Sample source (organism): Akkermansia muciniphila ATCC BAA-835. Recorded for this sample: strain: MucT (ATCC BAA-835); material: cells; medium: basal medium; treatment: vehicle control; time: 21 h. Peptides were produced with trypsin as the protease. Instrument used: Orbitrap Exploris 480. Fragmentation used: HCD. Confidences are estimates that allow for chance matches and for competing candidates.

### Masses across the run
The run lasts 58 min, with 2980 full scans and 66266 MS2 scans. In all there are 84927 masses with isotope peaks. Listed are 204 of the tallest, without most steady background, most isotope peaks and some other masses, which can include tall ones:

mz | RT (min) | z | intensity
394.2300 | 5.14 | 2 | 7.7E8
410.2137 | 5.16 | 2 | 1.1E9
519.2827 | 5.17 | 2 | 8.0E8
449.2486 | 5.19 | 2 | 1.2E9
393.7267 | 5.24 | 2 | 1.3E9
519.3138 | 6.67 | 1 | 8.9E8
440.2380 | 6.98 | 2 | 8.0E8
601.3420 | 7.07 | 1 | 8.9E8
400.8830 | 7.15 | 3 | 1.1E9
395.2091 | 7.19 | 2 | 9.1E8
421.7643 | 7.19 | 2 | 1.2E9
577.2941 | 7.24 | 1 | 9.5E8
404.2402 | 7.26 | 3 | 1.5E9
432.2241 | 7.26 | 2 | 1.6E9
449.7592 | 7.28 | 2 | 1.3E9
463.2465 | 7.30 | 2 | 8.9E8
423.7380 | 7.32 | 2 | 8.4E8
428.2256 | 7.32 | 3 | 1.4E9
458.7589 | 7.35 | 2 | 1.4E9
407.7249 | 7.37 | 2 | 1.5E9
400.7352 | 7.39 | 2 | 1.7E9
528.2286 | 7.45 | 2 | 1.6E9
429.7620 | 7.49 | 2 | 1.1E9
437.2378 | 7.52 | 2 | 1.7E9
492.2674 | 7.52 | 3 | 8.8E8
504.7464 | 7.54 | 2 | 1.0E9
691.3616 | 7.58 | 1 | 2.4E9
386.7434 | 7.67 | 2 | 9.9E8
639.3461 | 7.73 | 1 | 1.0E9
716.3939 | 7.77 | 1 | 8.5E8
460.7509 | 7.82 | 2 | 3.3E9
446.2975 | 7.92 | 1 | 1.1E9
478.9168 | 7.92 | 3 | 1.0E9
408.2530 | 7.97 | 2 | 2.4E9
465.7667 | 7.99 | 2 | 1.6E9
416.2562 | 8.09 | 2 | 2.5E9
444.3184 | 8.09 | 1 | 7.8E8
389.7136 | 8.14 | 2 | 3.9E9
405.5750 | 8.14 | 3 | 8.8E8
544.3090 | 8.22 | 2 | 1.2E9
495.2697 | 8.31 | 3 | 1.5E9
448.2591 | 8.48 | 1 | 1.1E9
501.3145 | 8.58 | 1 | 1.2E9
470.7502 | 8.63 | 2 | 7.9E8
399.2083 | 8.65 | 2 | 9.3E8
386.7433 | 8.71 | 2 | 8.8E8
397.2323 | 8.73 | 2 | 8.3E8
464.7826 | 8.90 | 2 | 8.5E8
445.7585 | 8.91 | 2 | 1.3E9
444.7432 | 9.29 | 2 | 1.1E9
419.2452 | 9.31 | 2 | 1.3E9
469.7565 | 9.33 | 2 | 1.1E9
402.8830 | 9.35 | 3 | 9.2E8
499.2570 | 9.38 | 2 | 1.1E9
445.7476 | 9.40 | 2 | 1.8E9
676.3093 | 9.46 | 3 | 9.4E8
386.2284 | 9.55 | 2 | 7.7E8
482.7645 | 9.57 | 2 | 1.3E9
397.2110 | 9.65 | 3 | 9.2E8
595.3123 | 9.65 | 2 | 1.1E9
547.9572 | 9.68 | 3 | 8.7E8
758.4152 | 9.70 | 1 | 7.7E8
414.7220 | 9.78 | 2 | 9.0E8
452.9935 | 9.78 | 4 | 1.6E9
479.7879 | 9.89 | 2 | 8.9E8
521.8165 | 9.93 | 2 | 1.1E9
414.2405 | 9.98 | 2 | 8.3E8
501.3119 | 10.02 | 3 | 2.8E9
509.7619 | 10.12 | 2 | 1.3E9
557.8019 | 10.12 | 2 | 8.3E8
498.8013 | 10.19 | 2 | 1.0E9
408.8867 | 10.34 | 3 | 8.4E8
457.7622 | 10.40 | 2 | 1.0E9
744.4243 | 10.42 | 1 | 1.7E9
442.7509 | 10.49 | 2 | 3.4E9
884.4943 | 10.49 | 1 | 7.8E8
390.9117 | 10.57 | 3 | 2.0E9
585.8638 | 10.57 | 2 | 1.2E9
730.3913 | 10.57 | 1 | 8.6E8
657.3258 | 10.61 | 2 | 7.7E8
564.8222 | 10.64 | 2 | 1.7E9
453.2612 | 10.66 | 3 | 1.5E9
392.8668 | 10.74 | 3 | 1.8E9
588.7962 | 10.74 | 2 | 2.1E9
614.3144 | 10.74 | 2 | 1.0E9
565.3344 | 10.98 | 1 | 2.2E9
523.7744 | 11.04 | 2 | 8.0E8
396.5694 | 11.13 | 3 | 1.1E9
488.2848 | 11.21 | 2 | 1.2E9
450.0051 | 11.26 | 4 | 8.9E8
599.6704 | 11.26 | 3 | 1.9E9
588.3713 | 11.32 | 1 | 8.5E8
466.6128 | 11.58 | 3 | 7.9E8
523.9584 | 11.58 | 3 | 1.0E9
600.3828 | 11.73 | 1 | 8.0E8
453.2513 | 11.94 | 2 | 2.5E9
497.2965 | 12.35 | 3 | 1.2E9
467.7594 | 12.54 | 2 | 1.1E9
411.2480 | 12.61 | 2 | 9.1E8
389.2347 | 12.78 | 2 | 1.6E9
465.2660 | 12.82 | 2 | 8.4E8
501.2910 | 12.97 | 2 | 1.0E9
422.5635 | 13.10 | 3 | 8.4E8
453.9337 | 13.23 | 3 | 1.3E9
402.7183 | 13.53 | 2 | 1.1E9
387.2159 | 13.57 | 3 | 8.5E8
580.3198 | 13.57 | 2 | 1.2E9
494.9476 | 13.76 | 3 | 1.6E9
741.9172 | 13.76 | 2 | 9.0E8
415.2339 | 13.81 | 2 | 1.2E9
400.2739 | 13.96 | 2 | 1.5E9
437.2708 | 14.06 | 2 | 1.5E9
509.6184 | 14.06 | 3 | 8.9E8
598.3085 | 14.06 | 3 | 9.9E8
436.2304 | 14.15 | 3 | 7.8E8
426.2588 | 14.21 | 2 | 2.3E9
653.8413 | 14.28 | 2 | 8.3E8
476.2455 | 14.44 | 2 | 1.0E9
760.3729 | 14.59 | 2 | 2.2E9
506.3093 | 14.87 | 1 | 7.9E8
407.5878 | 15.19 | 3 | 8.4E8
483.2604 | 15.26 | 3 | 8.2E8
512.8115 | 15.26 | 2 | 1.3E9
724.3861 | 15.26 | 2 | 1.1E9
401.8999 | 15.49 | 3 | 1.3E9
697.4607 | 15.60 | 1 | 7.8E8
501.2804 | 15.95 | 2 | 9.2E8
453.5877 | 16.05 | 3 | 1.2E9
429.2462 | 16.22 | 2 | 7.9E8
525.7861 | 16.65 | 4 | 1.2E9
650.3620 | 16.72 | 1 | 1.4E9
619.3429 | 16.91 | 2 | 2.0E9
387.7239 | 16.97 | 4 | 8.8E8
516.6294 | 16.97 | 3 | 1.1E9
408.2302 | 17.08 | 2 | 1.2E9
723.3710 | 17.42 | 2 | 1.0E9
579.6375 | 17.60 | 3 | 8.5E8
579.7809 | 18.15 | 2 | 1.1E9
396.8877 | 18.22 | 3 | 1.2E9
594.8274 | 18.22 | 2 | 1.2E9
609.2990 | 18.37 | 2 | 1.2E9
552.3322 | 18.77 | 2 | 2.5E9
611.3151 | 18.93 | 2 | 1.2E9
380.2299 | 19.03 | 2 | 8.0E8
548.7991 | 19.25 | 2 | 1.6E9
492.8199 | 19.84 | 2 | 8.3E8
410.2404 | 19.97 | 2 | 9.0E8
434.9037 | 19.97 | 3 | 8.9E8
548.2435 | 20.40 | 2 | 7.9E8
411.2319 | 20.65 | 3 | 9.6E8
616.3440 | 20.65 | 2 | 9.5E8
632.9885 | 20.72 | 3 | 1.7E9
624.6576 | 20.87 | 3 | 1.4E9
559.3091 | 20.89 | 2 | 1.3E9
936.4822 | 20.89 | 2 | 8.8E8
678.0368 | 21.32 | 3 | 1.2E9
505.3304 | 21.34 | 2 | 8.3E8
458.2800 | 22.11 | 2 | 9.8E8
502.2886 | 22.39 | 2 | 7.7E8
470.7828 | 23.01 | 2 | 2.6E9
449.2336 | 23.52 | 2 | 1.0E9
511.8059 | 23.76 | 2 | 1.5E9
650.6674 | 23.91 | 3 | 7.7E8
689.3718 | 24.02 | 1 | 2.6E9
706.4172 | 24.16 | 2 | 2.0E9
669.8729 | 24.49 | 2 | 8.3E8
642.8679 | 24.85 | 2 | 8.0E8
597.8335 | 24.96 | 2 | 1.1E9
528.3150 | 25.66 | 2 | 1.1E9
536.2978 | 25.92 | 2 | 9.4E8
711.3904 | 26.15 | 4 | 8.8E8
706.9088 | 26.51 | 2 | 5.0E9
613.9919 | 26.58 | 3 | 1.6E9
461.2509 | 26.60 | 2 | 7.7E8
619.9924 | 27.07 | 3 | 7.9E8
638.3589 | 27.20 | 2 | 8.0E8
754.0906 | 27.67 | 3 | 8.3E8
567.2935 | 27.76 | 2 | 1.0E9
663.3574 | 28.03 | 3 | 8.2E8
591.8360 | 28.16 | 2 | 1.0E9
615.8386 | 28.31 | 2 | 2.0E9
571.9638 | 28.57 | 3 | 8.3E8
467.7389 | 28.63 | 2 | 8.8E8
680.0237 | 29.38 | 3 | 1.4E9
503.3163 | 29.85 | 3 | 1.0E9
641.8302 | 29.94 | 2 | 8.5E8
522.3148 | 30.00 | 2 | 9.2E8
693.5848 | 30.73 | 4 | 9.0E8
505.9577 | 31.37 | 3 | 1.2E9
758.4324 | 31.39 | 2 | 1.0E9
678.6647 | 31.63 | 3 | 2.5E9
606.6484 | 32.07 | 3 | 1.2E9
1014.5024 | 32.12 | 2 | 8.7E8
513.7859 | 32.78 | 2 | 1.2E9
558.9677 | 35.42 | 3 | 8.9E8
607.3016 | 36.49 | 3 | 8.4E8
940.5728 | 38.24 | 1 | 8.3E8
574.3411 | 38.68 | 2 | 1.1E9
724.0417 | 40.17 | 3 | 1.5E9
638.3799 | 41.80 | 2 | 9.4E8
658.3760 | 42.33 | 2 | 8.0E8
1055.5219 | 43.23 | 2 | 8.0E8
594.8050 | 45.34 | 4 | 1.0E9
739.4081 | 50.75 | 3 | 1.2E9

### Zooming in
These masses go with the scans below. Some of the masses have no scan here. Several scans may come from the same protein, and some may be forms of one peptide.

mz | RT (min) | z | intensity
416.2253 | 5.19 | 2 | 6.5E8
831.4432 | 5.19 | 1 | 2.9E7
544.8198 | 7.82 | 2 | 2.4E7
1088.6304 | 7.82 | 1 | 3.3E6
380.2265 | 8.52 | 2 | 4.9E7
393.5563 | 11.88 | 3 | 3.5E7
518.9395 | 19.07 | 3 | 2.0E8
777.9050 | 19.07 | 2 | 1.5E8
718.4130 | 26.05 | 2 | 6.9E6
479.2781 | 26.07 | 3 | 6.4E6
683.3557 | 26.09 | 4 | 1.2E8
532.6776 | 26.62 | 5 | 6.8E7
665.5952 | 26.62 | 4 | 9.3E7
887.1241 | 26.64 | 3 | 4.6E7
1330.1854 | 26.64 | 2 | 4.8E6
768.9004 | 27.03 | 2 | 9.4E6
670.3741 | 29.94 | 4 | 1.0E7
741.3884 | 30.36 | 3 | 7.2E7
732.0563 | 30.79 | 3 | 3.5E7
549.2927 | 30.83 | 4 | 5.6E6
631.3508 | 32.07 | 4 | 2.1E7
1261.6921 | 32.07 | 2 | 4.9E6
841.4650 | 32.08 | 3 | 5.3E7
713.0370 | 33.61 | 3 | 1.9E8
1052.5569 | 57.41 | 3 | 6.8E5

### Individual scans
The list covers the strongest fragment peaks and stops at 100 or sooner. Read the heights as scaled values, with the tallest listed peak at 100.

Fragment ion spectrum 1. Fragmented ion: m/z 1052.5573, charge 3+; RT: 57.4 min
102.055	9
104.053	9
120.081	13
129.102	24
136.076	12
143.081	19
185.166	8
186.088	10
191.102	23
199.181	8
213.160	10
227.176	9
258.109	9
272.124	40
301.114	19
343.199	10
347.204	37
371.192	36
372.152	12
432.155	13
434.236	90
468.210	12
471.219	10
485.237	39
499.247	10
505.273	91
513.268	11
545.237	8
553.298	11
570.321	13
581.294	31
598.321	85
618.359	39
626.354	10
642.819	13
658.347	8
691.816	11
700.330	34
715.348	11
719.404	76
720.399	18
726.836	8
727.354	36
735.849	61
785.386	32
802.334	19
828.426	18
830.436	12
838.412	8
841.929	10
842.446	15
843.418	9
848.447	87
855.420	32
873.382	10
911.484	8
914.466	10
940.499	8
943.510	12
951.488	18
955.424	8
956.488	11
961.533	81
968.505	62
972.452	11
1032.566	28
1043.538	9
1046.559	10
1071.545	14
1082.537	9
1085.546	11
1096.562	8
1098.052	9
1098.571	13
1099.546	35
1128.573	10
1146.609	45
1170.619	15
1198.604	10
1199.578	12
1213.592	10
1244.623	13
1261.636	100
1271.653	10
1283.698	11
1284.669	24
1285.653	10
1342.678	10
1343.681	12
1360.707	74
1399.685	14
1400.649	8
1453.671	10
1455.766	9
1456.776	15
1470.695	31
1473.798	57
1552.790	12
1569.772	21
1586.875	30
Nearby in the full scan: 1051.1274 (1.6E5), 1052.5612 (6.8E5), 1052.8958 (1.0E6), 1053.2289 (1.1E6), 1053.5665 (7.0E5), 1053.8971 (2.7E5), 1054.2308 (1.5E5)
Leading candidate: AAEVNIEQLMNADAVILVDNALETLASRTA
How sure: fairly high, 90%
Matched peaks: [(102.055, "Imm-E"), (104.053, "Imm-M"), (143.081, "b2"), (185.166, "int VI-CO"), (186.088, "int NA"), (191.102, "y2"), (199.181, "int IL-CO"), (213.160, "int VI"), (227.176, "int IL"), (258.109, "int EQ"), (272.124, "b3"), (301.114, "int NAD"), (343.199, "a4"), (347.204, "y3"), (371.192, "b4"), (372.152, "int NADA"), (432.155, "int MNAD"), (434.236, "y4"), (468.210, "b5-NH3"), (485.237, "b5"), (505.273, "y5"), (570.321, "a6"), (581.294, "b6-NH3"), (598.321, "b6"), (618.359, "y6"), (719.404, "y7"), (830.436, "y8-H2O"), (848.447, "y8"), (855.420, "b8"), (943.510, "y9-H2O"), (951.488, "b9-NH3"), (961.533, "y9"), (968.505, "b9"), (1032.566, "y10"), (1071.545, "a10"), (1099.546, "b10"), (1146.609, "y11"), (1213.592, "b11"), (1244.623, "y12-NH3"), (1261.636, "y12"), (1343.681, "y13-NH3"), (1360.707, "y13"), (1453.671, "b14-NH3"), (1455.766, "y14-H2O"), (1456.776, "y14-NH3"), (1470.695, "b14"), (1473.798, "y14"), (1569.772, "b15"), (1586.875, "y15")]

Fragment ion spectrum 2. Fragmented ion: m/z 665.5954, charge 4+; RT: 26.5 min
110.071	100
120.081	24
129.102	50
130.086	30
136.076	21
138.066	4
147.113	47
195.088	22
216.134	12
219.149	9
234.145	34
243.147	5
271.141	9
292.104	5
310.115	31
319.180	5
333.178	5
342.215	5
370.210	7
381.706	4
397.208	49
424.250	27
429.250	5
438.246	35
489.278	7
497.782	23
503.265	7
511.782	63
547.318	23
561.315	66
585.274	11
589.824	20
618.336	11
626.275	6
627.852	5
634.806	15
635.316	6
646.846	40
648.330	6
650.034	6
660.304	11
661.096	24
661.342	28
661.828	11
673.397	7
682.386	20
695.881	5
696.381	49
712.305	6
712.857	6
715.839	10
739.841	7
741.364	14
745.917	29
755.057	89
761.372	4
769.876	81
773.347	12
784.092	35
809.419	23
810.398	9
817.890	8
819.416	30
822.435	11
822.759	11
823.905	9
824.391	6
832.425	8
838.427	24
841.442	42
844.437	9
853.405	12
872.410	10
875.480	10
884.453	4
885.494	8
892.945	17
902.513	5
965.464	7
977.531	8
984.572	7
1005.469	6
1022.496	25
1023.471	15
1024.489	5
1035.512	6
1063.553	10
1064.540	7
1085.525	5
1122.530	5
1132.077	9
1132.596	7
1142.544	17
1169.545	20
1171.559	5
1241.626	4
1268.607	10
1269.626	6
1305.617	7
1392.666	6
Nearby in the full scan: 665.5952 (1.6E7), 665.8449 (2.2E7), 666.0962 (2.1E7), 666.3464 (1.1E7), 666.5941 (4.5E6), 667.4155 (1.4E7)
Leading candidate: HGDKRAPIFVGGGVVFGPRPCDYSK
How sure: high, 99%
Matched peaks: [(110.071, "Imm-H"), (120.081, "Imm-F"), (129.102, "y1-H2O"), (130.086, "y1-NH3"), (136.076, "Imm-Y"), (147.113, "y1"), (195.088, "b2"), (216.134, "y2-H2O"), (234.145, "y2"), (271.141, "int VGGG"), (292.104, "b3-H2O"), (310.115, "b3"), (333.178, "b6++"), (381.706, "b7++"), (397.208, "y3"), (429.250, "int APIF"), (438.246, "b8++"), (503.265, "b9-NH3++"), (511.782, "b9++"), (561.315, "b10++"), (585.274, "y10++"), (589.824, "b11++"), (618.336, "b12++"), (634.806, "y11++"), (646.846, "b13++"), (648.330, "b6-NH3"), (650.034, "b19+++"), (661.096, "prec-H2O++++"), (661.342, "prec-NH3++++"), (682.386, "b20+++"), (696.381, "b14++"), (712.305, "y6"), (712.857, "y13++"), (741.364, "y14++"), (745.917, "b15++"), (755.057, "b22+++"), (761.372, "y15-NH3++"), (769.876, "y15++"), (784.092, "y22+++"), (809.419, "b23+++"), (810.398, "y16-H2O++"), (819.416, "y16++"), (822.435, "y23+++"), (838.427, "b24+++"), (841.442, "y24+++"), (875.480, "b8"), (892.945, "y17++"), (965.464, "y8"), (1132.077, "b22++"), (1169.545, "y10"), (1268.607, "y11")]

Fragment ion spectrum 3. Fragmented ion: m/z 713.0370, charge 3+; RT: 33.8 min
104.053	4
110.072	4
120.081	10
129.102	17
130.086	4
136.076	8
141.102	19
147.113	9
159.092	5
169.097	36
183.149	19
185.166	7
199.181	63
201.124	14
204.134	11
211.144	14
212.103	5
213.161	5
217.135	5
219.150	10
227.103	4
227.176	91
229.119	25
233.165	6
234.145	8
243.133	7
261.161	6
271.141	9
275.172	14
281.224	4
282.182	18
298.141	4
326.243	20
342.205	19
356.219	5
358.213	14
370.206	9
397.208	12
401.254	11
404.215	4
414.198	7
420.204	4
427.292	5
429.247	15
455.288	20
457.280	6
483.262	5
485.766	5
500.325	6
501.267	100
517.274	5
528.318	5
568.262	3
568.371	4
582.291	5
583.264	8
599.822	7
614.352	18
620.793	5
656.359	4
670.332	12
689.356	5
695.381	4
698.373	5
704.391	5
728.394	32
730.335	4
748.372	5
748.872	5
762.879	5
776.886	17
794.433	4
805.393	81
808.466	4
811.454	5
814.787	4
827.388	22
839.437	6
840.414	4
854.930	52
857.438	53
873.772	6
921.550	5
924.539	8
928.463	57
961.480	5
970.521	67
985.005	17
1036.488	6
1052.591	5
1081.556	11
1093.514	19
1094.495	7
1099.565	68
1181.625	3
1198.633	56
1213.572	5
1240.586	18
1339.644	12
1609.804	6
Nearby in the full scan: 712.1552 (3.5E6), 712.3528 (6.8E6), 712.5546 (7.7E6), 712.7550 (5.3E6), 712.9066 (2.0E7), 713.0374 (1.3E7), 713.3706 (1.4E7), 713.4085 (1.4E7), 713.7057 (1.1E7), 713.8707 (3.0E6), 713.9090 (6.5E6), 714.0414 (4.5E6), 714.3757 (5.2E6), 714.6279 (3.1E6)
Against scan 2, this peptide measures about 522.26 Da lighter. Shared peaks include scan 2's y1, y2 and y3.
Leading candidate: APIFVGGGVVFGPRPC[Propionamide]DYSK
How sure: medium, 65%
Matched peaks: [(120.081, "Imm-F"), (129.102, "y1-H2O"), (130.086, "y1-NH3"), (136.076, "Imm-Y"), (141.102, "a2"), (147.113, "y1"), (169.097, "b2"), (234.145, "y2"), (271.141, "int VGGG"), (282.182, "b3"), (358.213, "int PIF"), (397.208, "y3"), (401.254, "a4"), (429.247, "b4"), (457.280, "int PIFV"), (500.325, "a5"), (528.318, "b5"), (620.793, "y10++"), (670.332, "y11++"), (689.356, "y19+++"), (748.372, "y13++"), (748.872, "y13++ isotope"), (776.886, "y14++"), (805.393, "y15++"), (854.930, "y16++"), (928.463, "y17++"), (985.005, "y18++"), (1036.488, "y8"), (1093.514, "y9"), (1240.586, "y10"), (1339.644, "y11")]

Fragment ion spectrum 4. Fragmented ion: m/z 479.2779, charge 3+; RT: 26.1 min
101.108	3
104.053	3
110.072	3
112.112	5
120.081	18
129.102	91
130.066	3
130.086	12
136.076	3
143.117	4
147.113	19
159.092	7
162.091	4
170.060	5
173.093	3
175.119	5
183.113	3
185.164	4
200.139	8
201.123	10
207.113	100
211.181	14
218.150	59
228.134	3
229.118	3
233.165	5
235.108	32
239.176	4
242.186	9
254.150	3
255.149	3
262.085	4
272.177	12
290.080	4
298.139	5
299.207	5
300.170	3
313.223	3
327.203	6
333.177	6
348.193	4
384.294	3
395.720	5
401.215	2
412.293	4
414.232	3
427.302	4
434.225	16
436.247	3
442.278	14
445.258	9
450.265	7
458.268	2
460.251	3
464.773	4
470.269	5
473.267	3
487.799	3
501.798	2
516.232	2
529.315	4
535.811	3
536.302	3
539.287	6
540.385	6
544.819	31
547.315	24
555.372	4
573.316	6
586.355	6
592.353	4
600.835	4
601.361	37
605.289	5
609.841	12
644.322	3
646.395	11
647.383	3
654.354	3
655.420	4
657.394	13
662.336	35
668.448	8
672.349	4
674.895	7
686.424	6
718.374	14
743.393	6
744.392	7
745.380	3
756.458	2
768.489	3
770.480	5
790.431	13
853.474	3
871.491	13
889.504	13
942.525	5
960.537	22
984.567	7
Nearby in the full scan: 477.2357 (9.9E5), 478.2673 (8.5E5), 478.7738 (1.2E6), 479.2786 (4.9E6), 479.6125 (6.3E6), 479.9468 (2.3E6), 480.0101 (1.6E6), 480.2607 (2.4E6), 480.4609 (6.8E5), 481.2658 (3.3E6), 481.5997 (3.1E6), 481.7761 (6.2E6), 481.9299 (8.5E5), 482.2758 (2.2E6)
Leading candidate: SFIKAVKDLTDAK
How sure: high, 99%
Matched peaks: [(101.108, "Imm-K"), (120.081, "Imm-F"), (129.102, "y1-H2O"), (130.086, "y1-NH3"), (147.113, "y1"), (200.139, "y2-H2O"), (201.123, "y2-NH3"), (207.113, "a2"), (218.150, "y2"), (229.118, "int DL"), (235.108, "b2"), (242.186, "int IK"), (299.207, "int KAV"), (313.223, "int IKA"), (333.177, "y3"), (348.193, "b3"), (395.720, "y7++"), (412.293, "int IKAV"), (414.232, "int AVKD"), (427.302, "int KAVK"), (434.225, "y4"), (445.258, "b8++"), (450.265, "y12+++"), (501.798, "b9++"), (529.315, "b5-H2O"), (535.811, "y10-H2O++"), (536.302, "y10-NH3++"), (544.819, "y10++"), (592.353, "y11-H2O++"), (600.835, "b11-H2O++"), (601.361, "y11++"), (609.841, "b11++"), (644.322, "y6-H2O"), (646.395, "b6"), (662.336, "y6"), (674.895, "y12++"), (790.431, "y7"), (942.525, "y9-H2O"), (960.537, "y9")]

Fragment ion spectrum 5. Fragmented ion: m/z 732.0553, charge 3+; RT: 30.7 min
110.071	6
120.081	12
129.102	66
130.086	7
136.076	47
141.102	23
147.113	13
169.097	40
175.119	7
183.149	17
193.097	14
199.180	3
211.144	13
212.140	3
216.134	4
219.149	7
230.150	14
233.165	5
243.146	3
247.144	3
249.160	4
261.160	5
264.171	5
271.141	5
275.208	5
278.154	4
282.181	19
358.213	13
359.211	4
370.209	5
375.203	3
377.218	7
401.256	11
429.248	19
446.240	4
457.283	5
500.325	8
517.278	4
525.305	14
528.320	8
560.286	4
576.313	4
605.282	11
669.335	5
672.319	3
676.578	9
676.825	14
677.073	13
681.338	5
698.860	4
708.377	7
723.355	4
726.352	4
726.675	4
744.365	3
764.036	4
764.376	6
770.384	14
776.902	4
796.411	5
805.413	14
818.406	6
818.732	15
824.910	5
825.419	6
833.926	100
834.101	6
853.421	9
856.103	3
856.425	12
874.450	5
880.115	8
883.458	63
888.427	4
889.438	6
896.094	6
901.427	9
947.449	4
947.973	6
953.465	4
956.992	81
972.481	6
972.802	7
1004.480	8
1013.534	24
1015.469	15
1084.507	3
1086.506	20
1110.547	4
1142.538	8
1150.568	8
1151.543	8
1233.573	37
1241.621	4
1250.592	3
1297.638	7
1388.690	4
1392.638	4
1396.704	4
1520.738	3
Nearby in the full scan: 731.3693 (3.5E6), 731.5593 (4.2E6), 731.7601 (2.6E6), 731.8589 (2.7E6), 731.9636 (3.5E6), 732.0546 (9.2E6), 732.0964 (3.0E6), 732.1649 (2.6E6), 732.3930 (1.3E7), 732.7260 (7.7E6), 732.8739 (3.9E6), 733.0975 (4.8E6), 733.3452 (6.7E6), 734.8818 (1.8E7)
Leading candidate: APIFVGGGVVFGPRPCDYSKK
How sure: high, 99%
Matched peaks: [(120.081, "Imm-F"), (129.102, "y1-H2O"), (130.086, "y1-NH3"), (136.076, "Imm-Y"), (141.102, "a2"), (147.113, "y1"), (169.097, "b2"), (183.149, "int PI-CO"), (211.144, "int PI"), (216.134, "int SK"), (219.149, "int FV-CO"), (233.165, "int IF-CO"), (247.144, "int FV"), (261.160, "int IF"), (264.171, "b3-H2O"), (271.141, "int VGGG"), (275.208, "y2"), (282.181, "b3"), (358.213, "int PIF"), (401.256, "a4"), (429.248, "b4"), (457.283, "int PIFV"), (500.325, "a5"), (525.305, "y4"), (528.320, "b5"), (698.860, "y12++"), (708.377, "y20+++"), (776.902, "y14++"), (796.411, "y15-H2O++"), (805.413, "y15++"), (833.926, "y16++"), (874.450, "y17-H2O++"), (883.458, "y17++"), (956.992, "y18++"), (1013.534, "y19++"), (1150.568, "y10"), (1297.638, "y11"), (1396.704, "y12")]
Likely interfering peptide: TKFANMTFEAFR (2+, m/z 731.86): y1 175.119, b2 230.150, b3 377.218, y5 669.335, y6 770.384, y7 901.427, y8 1015.469, y9 1086.506, y10 1233.573

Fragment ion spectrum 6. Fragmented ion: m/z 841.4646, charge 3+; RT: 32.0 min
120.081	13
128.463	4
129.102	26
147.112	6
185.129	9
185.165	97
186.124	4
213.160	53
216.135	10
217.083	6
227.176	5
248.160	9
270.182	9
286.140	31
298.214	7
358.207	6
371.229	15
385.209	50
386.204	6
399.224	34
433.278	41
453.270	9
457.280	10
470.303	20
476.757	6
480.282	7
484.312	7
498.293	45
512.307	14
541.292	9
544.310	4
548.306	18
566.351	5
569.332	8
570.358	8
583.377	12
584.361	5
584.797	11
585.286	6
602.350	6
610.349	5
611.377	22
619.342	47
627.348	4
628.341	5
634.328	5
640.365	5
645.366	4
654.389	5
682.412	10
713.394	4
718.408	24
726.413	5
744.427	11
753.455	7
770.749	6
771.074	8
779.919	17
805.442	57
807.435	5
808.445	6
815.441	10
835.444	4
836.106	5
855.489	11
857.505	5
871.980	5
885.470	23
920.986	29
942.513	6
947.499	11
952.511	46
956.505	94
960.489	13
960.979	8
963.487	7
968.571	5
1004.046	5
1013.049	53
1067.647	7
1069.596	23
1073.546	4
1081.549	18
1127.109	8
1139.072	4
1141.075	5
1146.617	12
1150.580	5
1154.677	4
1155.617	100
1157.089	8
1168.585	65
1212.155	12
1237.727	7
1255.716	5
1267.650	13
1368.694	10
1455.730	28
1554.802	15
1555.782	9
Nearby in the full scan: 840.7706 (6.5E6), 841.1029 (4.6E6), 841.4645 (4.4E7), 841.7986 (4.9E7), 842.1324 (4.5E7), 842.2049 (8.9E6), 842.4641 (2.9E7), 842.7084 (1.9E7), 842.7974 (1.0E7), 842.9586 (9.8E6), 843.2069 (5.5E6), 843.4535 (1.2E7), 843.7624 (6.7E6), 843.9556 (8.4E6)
Leading candidate: VLGDLIAASKVSTVSEFSVADGKTK
How sure: high, 99%
Matched peaks: [(120.081, "Imm-F"), (129.102, "y1-H2O"), (147.112, "y1"), (185.129, "int IA"), (185.165, "a2"), (186.124, "int GK"), (213.160, "b2"), (216.135, "int SK"), (217.083, "int SE"), (227.176, "int LI"), (248.160, "y2"), (270.182, "b3"), (286.140, "int LGD"), (298.214, "int LIA"), (358.207, "int AASK"), (385.209, "b4"), (399.224, "int LGDL"), (433.278, "y4"), (476.757, "y9++"), (480.282, "b5-H2O"), (498.293, "b5"), (548.306, "y5"), (569.332, "b12-NH3++"), (584.797, "y11++"), (611.377, "b6"), (619.342, "y6"), (634.328, "y12++"), (682.412, "b7"), (718.408, "y7"), (753.455, "b8"), (770.749, "y23+++"), (805.442, "y8"), (808.445, "y24+++"), (885.470, "y17++"), (920.986, "y18++"), (947.499, "y19-H2O++"), (952.511, "y9"), (956.505, "y19++"), (968.571, "b10"), (1004.046, "y20-H2O++"), (1013.049, "y20++"), (1067.647, "b11"), (1069.596, "y21++"), (1081.549, "y10"), (1127.109, "y22++"), (1146.617, "y23-H2O++"), (1150.580, "y11-H2O"), (1154.677, "b12"), (1155.617, "y23++"), (1168.585, "y11"), (1212.155, "y24++"), (1237.727, "b13-H2O"), (1255.716, "b13"), (1267.650, "y12"), (1368.694, "y13"), (1455.730, "y14"), (1554.802, "y15")]

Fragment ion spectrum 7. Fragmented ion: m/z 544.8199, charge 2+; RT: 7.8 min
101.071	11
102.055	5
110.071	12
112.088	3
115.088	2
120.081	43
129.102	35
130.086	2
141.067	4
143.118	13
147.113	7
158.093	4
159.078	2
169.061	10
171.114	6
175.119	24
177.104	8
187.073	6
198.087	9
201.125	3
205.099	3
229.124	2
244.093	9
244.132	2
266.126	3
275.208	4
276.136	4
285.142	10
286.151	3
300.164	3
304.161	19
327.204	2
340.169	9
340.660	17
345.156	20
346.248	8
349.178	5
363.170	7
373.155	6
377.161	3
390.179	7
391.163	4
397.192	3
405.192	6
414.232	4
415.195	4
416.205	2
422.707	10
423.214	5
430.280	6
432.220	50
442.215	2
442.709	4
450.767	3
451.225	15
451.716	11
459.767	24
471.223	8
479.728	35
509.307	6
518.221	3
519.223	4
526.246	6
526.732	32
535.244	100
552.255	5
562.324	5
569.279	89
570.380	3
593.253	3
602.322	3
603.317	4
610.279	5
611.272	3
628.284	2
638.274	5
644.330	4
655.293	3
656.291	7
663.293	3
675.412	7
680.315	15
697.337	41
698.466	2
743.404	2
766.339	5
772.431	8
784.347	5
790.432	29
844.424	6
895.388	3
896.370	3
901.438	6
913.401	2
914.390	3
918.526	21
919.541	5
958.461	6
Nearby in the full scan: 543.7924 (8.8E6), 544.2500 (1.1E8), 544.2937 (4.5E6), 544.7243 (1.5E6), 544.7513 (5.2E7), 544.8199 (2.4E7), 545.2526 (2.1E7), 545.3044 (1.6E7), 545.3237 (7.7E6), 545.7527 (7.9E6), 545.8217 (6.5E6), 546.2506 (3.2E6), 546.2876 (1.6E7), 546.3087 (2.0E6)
Leading candidate: AVKDLTDAKK
How sure: fairly high, 90%
Matched peaks: [(129.102, "y1-H2O"), (130.086, "y1-NH3"), (143.118, "a2"), (147.113, "y1"), (171.114, "b2"), (275.208, "y2"), (346.248, "y3"), (414.232, "b4"), (450.767, "y8-H2O++"), (459.767, "y8++"), (509.307, "y9++"), (562.324, "y5"), (675.412, "y6"), (743.404, "b7"), (772.431, "y7-H2O"), (790.432, "y7"), (918.526, "y8")]
Likely interfering peptide: EGGFQHQER (2+, m/z 544.25): y1 175.119, b2 187.073, b3 244.093, y2 304.161, b4 391.163, y3 432.220, b5 519.223, y4 569.279, y5 697.337, y7 901.438

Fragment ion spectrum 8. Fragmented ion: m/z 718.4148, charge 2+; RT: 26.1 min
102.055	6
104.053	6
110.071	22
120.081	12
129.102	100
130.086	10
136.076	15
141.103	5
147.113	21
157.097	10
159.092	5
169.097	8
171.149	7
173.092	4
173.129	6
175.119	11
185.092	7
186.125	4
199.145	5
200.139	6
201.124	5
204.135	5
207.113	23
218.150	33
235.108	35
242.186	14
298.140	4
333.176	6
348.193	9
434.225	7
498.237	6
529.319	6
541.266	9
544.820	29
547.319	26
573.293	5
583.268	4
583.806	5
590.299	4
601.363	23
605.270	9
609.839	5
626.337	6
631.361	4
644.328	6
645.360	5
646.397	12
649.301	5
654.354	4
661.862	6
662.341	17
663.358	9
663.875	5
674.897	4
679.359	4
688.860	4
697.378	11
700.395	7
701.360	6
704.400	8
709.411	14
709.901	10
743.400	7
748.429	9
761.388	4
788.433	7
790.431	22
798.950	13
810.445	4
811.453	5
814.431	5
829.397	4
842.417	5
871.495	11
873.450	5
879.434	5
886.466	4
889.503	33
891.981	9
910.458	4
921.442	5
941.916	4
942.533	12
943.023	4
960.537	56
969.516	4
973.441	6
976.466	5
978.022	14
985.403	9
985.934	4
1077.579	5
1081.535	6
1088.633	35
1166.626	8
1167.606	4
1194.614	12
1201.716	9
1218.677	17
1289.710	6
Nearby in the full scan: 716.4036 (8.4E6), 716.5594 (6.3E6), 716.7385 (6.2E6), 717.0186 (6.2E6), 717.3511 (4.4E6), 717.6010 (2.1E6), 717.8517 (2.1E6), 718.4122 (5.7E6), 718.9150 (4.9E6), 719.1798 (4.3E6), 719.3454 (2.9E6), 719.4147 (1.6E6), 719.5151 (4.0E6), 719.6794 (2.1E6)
Same neutral mass as scan 4, in a different charge state and at about the same time. Shared peaks include that scan's y3, y4, y6, y7, y9, y10++, y11++ and y12++.
Leading candidate: SFIKAVKDLTDAK
How sure: high, 99%
Matched peaks: [(120.081, "Imm-F"), (129.102, "y1-H2O"), (130.086, "y1-NH3"), (147.113, "y1"), (200.139, "y2-H2O"), (201.124, "y2-NH3"), (207.113, "a2"), (218.150, "y2"), (235.108, "b2"), (242.186, "int IK"), (333.176, "y3"), (348.193, "b3"), (434.225, "y4"), (529.319, "b5-H2O"), (544.820, "y10++"), (547.319, "b5"), (601.363, "y11++"), (609.839, "b11++"), (644.328, "y6-H2O"), (645.360, "b12++"), (646.397, "b6"), (662.341, "y6"), (674.897, "y12++"), (709.411, "prec-H2O++"), (709.901, "prec-NH3++"), (790.431, "y7"), (942.533, "y9-H2O"), (960.537, "y9"), (1088.633, "y10"), (1201.716, "y11"), (1218.677, "b11"), (1289.710, "b12")]

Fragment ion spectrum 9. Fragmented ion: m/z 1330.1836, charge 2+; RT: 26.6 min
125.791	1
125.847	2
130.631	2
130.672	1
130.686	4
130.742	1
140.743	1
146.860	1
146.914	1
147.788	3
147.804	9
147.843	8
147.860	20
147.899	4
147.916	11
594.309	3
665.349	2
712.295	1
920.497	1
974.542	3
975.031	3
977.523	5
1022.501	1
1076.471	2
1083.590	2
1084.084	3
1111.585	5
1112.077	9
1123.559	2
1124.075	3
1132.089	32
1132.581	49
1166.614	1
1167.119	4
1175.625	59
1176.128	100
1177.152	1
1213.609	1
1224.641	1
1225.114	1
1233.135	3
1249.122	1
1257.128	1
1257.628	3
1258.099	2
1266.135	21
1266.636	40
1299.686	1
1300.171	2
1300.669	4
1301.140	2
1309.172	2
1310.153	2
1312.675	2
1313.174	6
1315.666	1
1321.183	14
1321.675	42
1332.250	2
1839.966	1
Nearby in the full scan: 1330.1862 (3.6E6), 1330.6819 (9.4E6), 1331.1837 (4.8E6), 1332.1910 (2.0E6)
Leading candidate: HGDKRAPIFVGGGVVFGPRPCDYSK
How sure: fairly high, 90%
Matched peaks: [(594.309, "b5"), (665.349, "b6"), (712.295, "y6"), (974.542, "b19++"), (1111.585, "y21++"), (1123.559, "b22-NH3++"), (1132.089, "b22++"), (1132.581, "b22++ isotope"), (1166.614, "y22-H2O++"), (1167.119, "y22-NH3++"), (1175.625, "y22++"), (1176.128, "y22++ isotope"), (1213.609, "b23++"), (1224.641, "y23-NH3++"), (1233.135, "y23++"), (1257.128, "b24++"), (1257.628, "b24++ isotope"), (1321.183, "prec-H2O++"), (1321.675, "prec-NH3++")]

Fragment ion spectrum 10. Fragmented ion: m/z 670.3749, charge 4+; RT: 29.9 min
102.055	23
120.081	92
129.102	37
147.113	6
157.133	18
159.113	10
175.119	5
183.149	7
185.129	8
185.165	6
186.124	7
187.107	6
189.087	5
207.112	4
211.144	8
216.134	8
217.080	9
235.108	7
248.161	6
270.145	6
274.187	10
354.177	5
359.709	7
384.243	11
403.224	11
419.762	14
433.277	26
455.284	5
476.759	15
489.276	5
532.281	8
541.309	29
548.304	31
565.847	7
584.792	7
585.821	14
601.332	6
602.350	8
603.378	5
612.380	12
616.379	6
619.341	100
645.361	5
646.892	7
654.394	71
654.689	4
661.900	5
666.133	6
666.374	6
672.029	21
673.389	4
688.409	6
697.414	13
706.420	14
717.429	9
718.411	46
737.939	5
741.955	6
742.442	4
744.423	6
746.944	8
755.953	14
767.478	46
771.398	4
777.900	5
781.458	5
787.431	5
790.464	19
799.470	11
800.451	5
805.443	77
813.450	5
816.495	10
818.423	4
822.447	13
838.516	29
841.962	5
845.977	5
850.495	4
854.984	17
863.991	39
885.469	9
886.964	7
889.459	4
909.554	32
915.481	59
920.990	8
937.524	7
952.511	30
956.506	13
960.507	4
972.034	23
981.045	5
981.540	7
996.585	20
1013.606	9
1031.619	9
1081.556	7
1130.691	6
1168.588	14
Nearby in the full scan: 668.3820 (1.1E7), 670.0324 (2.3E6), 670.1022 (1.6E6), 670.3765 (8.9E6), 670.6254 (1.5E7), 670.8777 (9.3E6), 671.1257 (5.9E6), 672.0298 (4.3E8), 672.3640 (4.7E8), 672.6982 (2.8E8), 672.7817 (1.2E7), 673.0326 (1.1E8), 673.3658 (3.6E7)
Against scan 6, the neutral mass is about 156.10 Da heavier. Recurring here: scan 6's y9, y9++, y10, y11, y11++, y17++, y18++ and y19++. Moved by the same mass: that scan's b4 to 541.309 (b5 here), b5 to 654.394 (b6 here), b6 to 767.478 (b7 here), b7 to 838.516 (b8 here), b8 to 909.554 (b9 here).
Leading candidate: RVLGDLIAASKVSTVSEFSVADGKTK
How sure: high, 99%
Matched peaks: [(102.055, "Imm-E"), (120.081, "b2-NH3++"), (129.102, "y1-H2O"), (147.113, "y1"), (157.133, "int IA-CO"), (159.113, "int VS-CO"), (185.129, "int IA"), (186.124, "int GK"), (187.107, "int VS"), (189.087, "int ST"), (207.112, "int FS-CO"), (216.134, "int SK"), (235.108, "int FS"), (248.161, "y2"), (359.709, "y7++"), (384.243, "b7++"), (403.224, "y8++"), (419.762, "b8++"), (433.277, "y4"), (455.284, "b9++"), (476.759, "y9++"), (532.281, "y10-H2O++"), (541.309, "b5"), (548.304, "y5"), (584.792, "y11++"), (601.332, "y6-H2O"), (603.378, "b12-H2O++"), (612.380, "b12++"), (619.341, "y6"), (646.892, "b13-H2O++"), (654.394, "b6"), (697.414, "b14-H2O++"), (706.420, "b14++"), (718.411, "y7"), (746.944, "b15-H2O++"), (755.953, "b15++"), (767.478, "b7"), (777.900, "y15++"), (787.431, "y8-H2O"), (790.464, "b16-H2O++"), (799.470, "b16++"), (805.443, "y8"), (838.516, "b8"), (854.984, "b17-H2O++"), (863.991, "b17++"), (885.469, "y17++"), (909.554, "b9"), (920.990, "y18++"), (937.524, "b18++"), (952.511, "y9"), (956.506, "y19++"), (972.034, "b19-H2O++"), (981.045, "b19++"), (981.540, "b19++ isotope"), (996.585, "b10"), (1081.556, "y10"), (1168.588, "y11")]

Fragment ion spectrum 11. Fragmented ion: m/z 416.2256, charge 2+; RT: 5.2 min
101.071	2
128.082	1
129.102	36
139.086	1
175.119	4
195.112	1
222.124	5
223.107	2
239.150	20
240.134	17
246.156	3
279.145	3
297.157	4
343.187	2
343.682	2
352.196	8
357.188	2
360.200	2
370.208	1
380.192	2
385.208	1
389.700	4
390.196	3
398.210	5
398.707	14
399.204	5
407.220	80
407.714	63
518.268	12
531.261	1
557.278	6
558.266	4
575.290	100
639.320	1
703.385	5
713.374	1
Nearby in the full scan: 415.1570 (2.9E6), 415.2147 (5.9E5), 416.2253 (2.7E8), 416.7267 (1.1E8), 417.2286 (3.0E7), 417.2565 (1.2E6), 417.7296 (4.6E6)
Leading candidate: QKGTGNAR
How sure: high, 99%
Matched peaks: [(101.071, "a1"), (175.119, "y1"), (239.150, "b2-H2O"), (240.134, "b2-NH3"), (246.156, "y2"), (279.145, "y6-H2O++"), (297.157, "b3-NH3"), (343.682, "y7-NH3++"), (352.196, "y7++"), (360.200, "y3"), (407.220, "prec-H2O++"), (407.714, "prec-NH3++"), (518.268, "y5"), (557.278, "y6-H2O"), (558.266, "y6-NH3"), (575.290, "y6"), (639.320, "b7-H2O"), (703.385, "y7")]

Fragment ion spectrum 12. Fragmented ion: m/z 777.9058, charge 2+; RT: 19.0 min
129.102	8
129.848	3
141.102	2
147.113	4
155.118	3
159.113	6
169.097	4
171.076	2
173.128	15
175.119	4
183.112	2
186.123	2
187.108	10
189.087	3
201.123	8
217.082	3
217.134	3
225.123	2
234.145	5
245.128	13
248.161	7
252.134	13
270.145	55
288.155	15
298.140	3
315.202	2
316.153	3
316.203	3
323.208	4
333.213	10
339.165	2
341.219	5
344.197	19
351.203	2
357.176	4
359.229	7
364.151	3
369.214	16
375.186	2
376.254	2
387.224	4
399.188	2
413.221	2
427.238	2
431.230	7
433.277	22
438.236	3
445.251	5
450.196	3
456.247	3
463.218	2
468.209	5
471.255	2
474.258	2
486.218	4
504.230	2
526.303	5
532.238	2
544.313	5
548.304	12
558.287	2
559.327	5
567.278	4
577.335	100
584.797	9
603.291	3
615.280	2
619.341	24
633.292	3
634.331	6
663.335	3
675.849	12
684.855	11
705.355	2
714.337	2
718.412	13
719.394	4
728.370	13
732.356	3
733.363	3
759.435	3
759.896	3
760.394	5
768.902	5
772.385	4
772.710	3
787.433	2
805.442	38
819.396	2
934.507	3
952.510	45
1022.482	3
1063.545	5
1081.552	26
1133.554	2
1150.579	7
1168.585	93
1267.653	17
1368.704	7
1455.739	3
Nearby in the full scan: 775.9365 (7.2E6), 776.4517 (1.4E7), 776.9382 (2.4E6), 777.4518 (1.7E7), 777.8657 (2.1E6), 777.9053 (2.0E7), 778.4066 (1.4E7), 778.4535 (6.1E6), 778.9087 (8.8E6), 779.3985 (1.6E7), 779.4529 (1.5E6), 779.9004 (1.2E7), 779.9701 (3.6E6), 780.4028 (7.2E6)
Against scan 6, the neutral mass is about 967.57 Da lighter. Shared peaks include scan 6's y9, y10, y11, y11++, y12, y12++, y13 and y14. Moved by the same mass, divided by the ion's charge: scan 6's b12 to 187.108 (b2 here), y24++ to 728.370 (y14++ here).
Leading candidate: VSTVSEFSVADGKTK
How sure: high, 99%
Matched peaks: [(129.102, "y1-H2O"), (147.113, "y1"), (159.113, "a2"), (169.097, "b2-H2O"), (171.076, "int ST-H2O"), (173.128, "int TV-CO"), (183.112, "int TV-H2O"), (186.123, "int GK"), (187.108, "b2"), (189.087, "int ST"), (201.123, "int TV"), (217.082, "int SE"), (248.161, "y2"), (270.145, "b3-H2O"), (288.155, "b3"), (298.140, "int VSE-H2O"), (316.153, "int VSE"), (359.229, "y3-NH3"), (364.151, "int SEF"), (369.214, "b4-H2O"), (375.186, "int STVS"), (376.254, "y3"), (387.224, "b4"), (433.277, "y4"), (456.247, "b5-H2O"), (463.218, "int VSEF"), (474.258, "b5"), (548.304, "y5"), (584.797, "y11++"), (619.341, "y6"), (634.331, "y12++"), (675.849, "y13-H2O++"), (684.855, "y13++"), (718.412, "y7"), (728.370, "y14++"), (732.356, "b7-H2O"), (768.902, "prec-H2O++"), (787.433, "y8-H2O"), (805.442, "y8"), (819.396, "b8-H2O"), (934.507, "y9-H2O"), (952.510, "y9"), (1063.545, "y10-H2O"), (1081.552, "y10"), (1150.579, "y11-H2O"), (1168.585, "y11"), (1267.653, "y12"), (1368.704, "y13"), (1455.739, "y14")]

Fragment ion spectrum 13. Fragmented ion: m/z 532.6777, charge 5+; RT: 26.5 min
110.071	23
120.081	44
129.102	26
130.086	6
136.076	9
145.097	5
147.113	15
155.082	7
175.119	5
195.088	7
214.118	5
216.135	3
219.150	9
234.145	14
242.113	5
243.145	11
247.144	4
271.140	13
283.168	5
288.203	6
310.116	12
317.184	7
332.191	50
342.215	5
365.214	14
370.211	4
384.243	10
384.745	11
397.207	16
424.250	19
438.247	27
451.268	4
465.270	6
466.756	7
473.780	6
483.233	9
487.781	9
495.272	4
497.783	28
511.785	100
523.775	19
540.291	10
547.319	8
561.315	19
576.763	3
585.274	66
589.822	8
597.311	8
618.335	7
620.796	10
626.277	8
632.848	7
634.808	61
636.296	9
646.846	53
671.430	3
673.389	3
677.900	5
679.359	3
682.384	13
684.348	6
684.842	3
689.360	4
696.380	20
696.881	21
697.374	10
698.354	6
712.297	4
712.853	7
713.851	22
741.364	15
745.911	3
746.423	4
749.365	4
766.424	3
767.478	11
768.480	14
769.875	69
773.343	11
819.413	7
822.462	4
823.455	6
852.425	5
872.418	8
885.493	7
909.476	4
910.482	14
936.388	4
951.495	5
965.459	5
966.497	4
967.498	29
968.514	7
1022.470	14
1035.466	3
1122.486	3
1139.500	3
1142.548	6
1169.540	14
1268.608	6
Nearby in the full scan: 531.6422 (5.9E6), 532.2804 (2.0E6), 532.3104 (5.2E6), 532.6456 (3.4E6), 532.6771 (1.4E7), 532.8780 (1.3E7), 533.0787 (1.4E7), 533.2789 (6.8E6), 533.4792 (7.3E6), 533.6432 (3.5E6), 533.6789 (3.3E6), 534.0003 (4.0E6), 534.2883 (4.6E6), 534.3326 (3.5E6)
The same neutral mass as scan 2, in a different charge state and at about the same time. Shared peaks include that scan's y10, y10++, y11, y11++, y13++, y14++, y15++ and y16++.
Leading candidate: HGDKRAPIFVGGGVVFGPRPCDYSK
How sure: high, 99%
Matched peaks: [(110.071, "Imm-H"), (120.081, "Imm-F"), (129.102, "y1-H2O"), (130.086, "y1-NH3"), (136.076, "Imm-Y"), (147.113, "y1"), (155.082, "int GP"), (195.088, "b2"), (214.118, "int VGG"), (216.135, "y2-H2O"), (219.150, "int FV-CO"), (234.145, "y2"), (247.144, "int FV"), (271.140, "int VGGG"), (310.116, "b3"), (397.207, "y3"), (438.247, "b8++"), (483.233, "y8++"), (511.785, "b9++"), (561.315, "b10++"), (576.763, "y10-NH3++"), (585.274, "y10++"), (589.822, "b11++"), (618.335, "b12++"), (634.808, "y11++"), (646.846, "b13++"), (682.384, "b20+++"), (684.348, "y12++"), (689.360, "y20+++"), (696.380, "b14++"), (696.881, "b14++ isotope"), (712.297, "y6"), (712.853, "y13++"), (741.364, "y14++"), (745.911, "b15++"), (769.875, "y15++"), (819.413, "y16++"), (965.459, "y8"), (1022.470, "y9"), (1169.540, "y10"), (1268.608, "y11")]

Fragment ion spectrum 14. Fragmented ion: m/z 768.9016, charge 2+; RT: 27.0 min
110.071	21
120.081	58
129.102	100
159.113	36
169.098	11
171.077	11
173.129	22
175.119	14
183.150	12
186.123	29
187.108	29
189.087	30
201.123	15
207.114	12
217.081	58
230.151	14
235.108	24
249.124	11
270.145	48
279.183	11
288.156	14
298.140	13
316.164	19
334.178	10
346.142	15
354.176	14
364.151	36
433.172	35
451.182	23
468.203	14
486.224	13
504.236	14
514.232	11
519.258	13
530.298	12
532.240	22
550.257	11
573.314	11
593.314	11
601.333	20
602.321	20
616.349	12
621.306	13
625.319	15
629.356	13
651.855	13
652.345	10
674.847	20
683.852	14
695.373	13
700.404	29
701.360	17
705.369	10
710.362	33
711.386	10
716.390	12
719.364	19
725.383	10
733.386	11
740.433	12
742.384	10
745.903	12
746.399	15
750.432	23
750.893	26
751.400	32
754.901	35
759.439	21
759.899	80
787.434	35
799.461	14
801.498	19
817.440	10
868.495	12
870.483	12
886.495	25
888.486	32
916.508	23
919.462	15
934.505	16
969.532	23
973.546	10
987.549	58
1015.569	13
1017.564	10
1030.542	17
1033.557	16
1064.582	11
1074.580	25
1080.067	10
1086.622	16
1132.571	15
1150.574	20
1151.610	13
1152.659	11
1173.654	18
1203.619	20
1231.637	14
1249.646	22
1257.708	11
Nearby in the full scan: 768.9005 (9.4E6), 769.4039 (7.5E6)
Relative to scan 12, this peptide measures about 18.01 Da lighter. Recurring here: scan 12's b2 and b3. Moved by the same mass: that scan's y2 to 230.151, y5 to 530.298, y6 to 601.333, y7 to 700.404, y8 to 787.434.
Leading candidate: VSTVSEFSVADGKT[Dehydrated]K
How sure: medium, 80%
Matched peaks: [(120.081, "Imm-F"), (129.102, "y1-H2O"), (159.113, "a2"), (169.098, "b2-H2O"), (187.108, "b2"), (230.151, "y2"), (270.145, "b3-H2O"), (288.156, "b3"), (316.164, "int FSV-H2O"), (334.178, "int FSV"), (346.142, "int SEF-H2O"), (364.151, "int SEF"), (451.182, "int SEFS"), (530.298, "y5"), (601.333, "y6"), (625.319, "y12++"), (700.404, "y7"), (710.362, "y14-H2O++"), (719.364, "y14++"), (759.899, "prec-H2O++"), (787.434, "y8"), (934.505, "y9"), (1132.571, "y11-H2O"), (1150.574, "y11"), (1231.637, "y12-H2O"), (1249.646, "y12")]

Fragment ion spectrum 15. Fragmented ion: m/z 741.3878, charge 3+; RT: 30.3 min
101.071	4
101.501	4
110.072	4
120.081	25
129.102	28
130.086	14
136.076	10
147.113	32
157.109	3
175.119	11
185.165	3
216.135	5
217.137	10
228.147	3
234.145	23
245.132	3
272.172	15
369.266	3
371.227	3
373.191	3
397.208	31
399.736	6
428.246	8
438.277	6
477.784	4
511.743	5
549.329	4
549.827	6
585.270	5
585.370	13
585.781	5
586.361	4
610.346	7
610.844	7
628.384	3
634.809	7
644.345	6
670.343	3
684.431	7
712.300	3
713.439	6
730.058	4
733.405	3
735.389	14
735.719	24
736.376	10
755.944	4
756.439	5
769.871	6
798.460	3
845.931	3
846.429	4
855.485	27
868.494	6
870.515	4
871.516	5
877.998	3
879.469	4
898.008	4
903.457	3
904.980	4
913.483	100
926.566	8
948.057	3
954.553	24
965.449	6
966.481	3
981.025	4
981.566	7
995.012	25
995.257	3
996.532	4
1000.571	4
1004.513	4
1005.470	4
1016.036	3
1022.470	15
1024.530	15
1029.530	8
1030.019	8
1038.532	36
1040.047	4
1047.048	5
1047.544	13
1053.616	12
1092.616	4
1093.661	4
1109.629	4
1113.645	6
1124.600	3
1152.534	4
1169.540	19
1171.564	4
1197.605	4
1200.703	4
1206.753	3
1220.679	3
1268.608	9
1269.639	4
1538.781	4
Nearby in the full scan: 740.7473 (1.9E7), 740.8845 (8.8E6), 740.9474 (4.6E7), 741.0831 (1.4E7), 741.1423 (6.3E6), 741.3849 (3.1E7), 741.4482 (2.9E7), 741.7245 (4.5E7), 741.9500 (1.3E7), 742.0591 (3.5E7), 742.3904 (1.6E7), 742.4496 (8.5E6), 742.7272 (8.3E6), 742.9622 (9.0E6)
Compared with scan 13, this peptide measures about 437.21 Da lighter. Shared peaks include that scan's y6, y8, y9, y10, y10++, y11, y11++ and y15++. Shifted by that mass, divided by the ion's charge: that scan's b11++ to 371.227 (b7++ here), b12++ to 399.736 (b8++ here), b13++ to 428.246 (b9++ here), b14++ to 477.784 (b10++ here).
Leading candidate: RAPIFVGGGVVFGPRPCDYSK
How sure: high, 99%
Matched peaks: [(120.081, "Imm-F"), (129.102, "y1-H2O"), (130.086, "y1-NH3"), (136.076, "Imm-Y"), (147.113, "y1"), (216.135, "y2-H2O"), (228.147, "b2"), (234.145, "y2"), (371.227, "b7++"), (397.208, "y3"), (399.736, "b8++"), (428.246, "b9++"), (438.277, "b4"), (477.784, "b10++"), (511.743, "y9++"), (585.270, "y10++"), (634.809, "y11++"), (684.431, "b6"), (712.300, "y6"), (735.389, "prec-H2O+++"), (735.719, "prec-NH3+++"), (755.944, "b15++"), (756.439, "b15++ isotope"), (769.871, "y15++"), (798.460, "b8"), (855.485, "b9"), (904.980, "b18-NH3++"), (913.483, "b18++"), (954.553, "b10"), (965.449, "y8"), (995.012, "b19++"), (1022.470, "y9"), (1024.530, "y20-H2O++"), (1029.530, "b20-H2O++"), (1030.019, "b20-NH3++"), (1038.532, "b20++"), (1053.616, "b11"), (1152.534, "y10-NH3"), (1169.540, "y10"), (1200.703, "b12"), (1268.608, "y11")]

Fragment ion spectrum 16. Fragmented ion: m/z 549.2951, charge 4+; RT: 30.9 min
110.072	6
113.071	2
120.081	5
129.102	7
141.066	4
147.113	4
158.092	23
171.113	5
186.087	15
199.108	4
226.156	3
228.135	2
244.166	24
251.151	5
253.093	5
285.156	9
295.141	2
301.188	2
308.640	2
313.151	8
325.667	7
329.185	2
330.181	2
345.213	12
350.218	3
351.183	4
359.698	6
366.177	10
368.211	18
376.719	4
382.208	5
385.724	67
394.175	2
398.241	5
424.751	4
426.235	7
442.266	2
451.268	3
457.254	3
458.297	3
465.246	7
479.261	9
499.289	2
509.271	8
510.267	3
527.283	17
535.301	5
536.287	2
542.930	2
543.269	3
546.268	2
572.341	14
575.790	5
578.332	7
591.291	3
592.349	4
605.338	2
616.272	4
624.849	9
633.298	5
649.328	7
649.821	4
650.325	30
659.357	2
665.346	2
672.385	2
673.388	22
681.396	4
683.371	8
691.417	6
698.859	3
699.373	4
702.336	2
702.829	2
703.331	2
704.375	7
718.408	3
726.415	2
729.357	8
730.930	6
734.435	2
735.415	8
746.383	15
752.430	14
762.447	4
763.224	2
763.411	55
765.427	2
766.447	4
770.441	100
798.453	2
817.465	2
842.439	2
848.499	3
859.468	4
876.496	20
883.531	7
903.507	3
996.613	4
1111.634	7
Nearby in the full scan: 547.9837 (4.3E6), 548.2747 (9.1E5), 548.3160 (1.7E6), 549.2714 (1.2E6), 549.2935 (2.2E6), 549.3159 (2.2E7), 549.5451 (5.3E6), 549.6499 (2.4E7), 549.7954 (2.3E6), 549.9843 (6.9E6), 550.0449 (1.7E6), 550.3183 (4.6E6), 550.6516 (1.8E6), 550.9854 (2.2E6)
Leading candidate: APIFVGGGVVFGPRPCDYSKK
How sure: fairly high, 90%
Matched peaks: [(120.081, "Imm-F"), (129.102, "y1-H2O"), (147.113, "y1"), (345.213, "y3-NH3"), (575.790, "y10++"), (649.328, "y11++"), (698.859, "y12++"), (726.415, "b15++"), (798.453, "b9")]
Likely interfering peptide: NAVLHDLLPTNITPK (3+, m/z 549.32): b2 186.087, y2 244.166, b3 285.156, b4 398.241, y4 458.297, b5 535.301, y5 572.341, b6 650.325, y6 673.388, b7 763.411, y7 770.441, b8 876.496, y8 883.531, y9 996.613, y10 1111.634

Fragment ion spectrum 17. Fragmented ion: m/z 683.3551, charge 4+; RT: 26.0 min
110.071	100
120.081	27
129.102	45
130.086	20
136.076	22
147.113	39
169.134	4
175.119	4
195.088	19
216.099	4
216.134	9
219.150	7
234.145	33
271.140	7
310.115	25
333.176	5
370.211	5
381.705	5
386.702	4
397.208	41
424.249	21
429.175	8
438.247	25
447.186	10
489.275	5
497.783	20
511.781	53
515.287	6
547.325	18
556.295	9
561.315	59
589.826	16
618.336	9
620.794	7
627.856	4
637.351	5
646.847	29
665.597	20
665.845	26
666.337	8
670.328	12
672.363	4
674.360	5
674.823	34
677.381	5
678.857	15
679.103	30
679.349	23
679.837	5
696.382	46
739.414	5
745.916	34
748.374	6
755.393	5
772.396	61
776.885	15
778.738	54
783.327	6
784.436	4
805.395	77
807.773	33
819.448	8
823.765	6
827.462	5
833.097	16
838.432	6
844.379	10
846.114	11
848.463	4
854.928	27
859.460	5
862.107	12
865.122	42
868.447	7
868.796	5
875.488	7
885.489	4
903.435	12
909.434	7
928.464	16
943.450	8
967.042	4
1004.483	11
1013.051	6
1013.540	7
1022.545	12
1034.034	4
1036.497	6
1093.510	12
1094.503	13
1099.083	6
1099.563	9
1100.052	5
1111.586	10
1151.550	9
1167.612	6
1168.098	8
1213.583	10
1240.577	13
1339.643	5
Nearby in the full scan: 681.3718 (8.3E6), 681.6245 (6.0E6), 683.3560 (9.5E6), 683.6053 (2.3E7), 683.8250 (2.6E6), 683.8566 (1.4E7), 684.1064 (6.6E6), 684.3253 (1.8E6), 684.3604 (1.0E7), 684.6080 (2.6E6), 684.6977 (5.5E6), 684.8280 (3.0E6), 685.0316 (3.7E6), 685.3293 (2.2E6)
Against scan 2, this peptide measures about 71.04 Da heavier. Shared peaks include scan 2's b11++, b12++, b13++, b14++, b15++, y1, y2 and y3. Shifted by that mass, divided by the ion's charge: that scan's b22++ to 1167.612, b22+++ to 778.738, b23+++ to 833.097, b24+++ to 862.107, y8 to 1036.497.
Leading candidate: HGDKRAPIFVGGGVVFGPRPC[Propionamide]DYSK
How sure: medium, 70%
Matched peaks: [(110.071, "Imm-H"), (120.081, "Imm-F"), (129.102, "y1-H2O"), (130.086, "y1-NH3"), (136.076, "Imm-Y"), (147.113, "y1"), (195.088, "b2"), (216.134, "y2-H2O"), (234.145, "y2"), (271.140, "int VGGG"), (310.115, "b3"), (333.176, "b6++"), (381.705, "b7++"), (397.208, "y3"), (438.247, "b8++"), (511.781, "b9++"), (561.315, "b10++"), (589.826, "b11++"), (618.336, "b12++"), (620.794, "y10++"), (646.847, "b13++"), (670.328, "y11++"), (678.857, "prec-H2O++++"), (679.103, "prec-NH3++++"), (679.349, "prec-NH3++++ isotope"), (696.382, "b14++"), (745.916, "b15++"), (748.374, "y13++"), (776.885, "y14++"), (778.738, "b22+++"), (805.395, "y15++"), (807.773, "y22+++"), (819.448, "b16++"), (833.097, "b23+++"), (846.114, "y23+++"), (854.928, "y16++"), (862.107, "b24+++"), (865.122, "y24+++"), (875.488, "b8"), (928.464, "y17++"), (1022.545, "b9"), (1036.497, "y8"), (1093.510, "y9"), (1167.612, "b22++"), (1240.577, "y10"), (1339.643, "y11")]

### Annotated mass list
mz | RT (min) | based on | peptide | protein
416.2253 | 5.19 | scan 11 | QKGTGNAR | rplD
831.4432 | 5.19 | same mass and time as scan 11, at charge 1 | QKGTGNAR | rplD
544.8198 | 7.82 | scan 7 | AVKDLTDAKK | rplD
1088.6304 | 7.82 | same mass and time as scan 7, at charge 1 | AVKDLTDAKK | rplD
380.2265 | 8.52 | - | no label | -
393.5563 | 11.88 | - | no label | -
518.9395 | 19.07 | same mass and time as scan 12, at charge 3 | VSTVSEFSVADGKTK | rplD
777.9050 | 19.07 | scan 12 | VSTVSEFSVADGKTK | rplD
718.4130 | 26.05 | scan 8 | SFIKAVKDLTDAK | rplD
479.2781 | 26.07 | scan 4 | SFIKAVKDLTDAK | rplD
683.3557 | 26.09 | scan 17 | HGDKRAPIFVGGGVVFGPRPC[Propionamide]DYSK (uncertain) | rplD, if the peptide is right
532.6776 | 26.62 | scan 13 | HGDKRAPIFVGGGVVFGPRPCDYSK | rplD
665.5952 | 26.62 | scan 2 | HGDKRAPIFVGGGVVFGPRPCDYSK | rplD
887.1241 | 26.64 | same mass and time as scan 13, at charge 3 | HGDKRAPIFVGGGVVFGPRPCDYSK | rplD
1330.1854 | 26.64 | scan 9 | HGDKRAPIFVGGGVVFGPRPCDYSK | rplD
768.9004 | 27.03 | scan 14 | VSTVSEFSVADGKT[Dehydrated]K (uncertain) | rplD, if the peptide is right
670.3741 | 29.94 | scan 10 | RVLGDLIAASKVSTVSEFSVADGKTK | rplD
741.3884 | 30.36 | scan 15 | RAPIFVGGGVVFGPRPCDYSK | rplD
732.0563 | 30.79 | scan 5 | APIFVGGGVVFGPRPCDYSKK | rplD
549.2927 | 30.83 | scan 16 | APIFVGGGVVFGPRPCDYSKK | rplD
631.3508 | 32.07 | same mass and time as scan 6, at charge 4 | VLGDLIAASKVSTVSEFSVADGKTK | rplD
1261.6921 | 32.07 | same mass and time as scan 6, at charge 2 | VLGDLIAASKVSTVSEFSVADGKTK | rplD
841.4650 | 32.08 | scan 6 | VLGDLIAASKVSTVSEFSVADGKTK | rplD
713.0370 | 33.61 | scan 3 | APIFVGGGVVFGPRPC[Propionamide]DYSK (uncertain) | rplD, if the peptide is right
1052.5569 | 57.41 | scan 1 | AAEVNIEQLMNADAVILVDNALETLASRTA | rplD

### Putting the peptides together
- Scans 1, 2, 4, 5, 6, 7, 8, 9, 10, 11, 12, 13, 15 and 16: 10 peptides of Large ribosomal subunit protein uL4 (rplD, B2UMT9). These scans cover residues 62-95, 107-146 and 173-202 of its 202 residues. Scans 3, 14 and 17 may belong here too.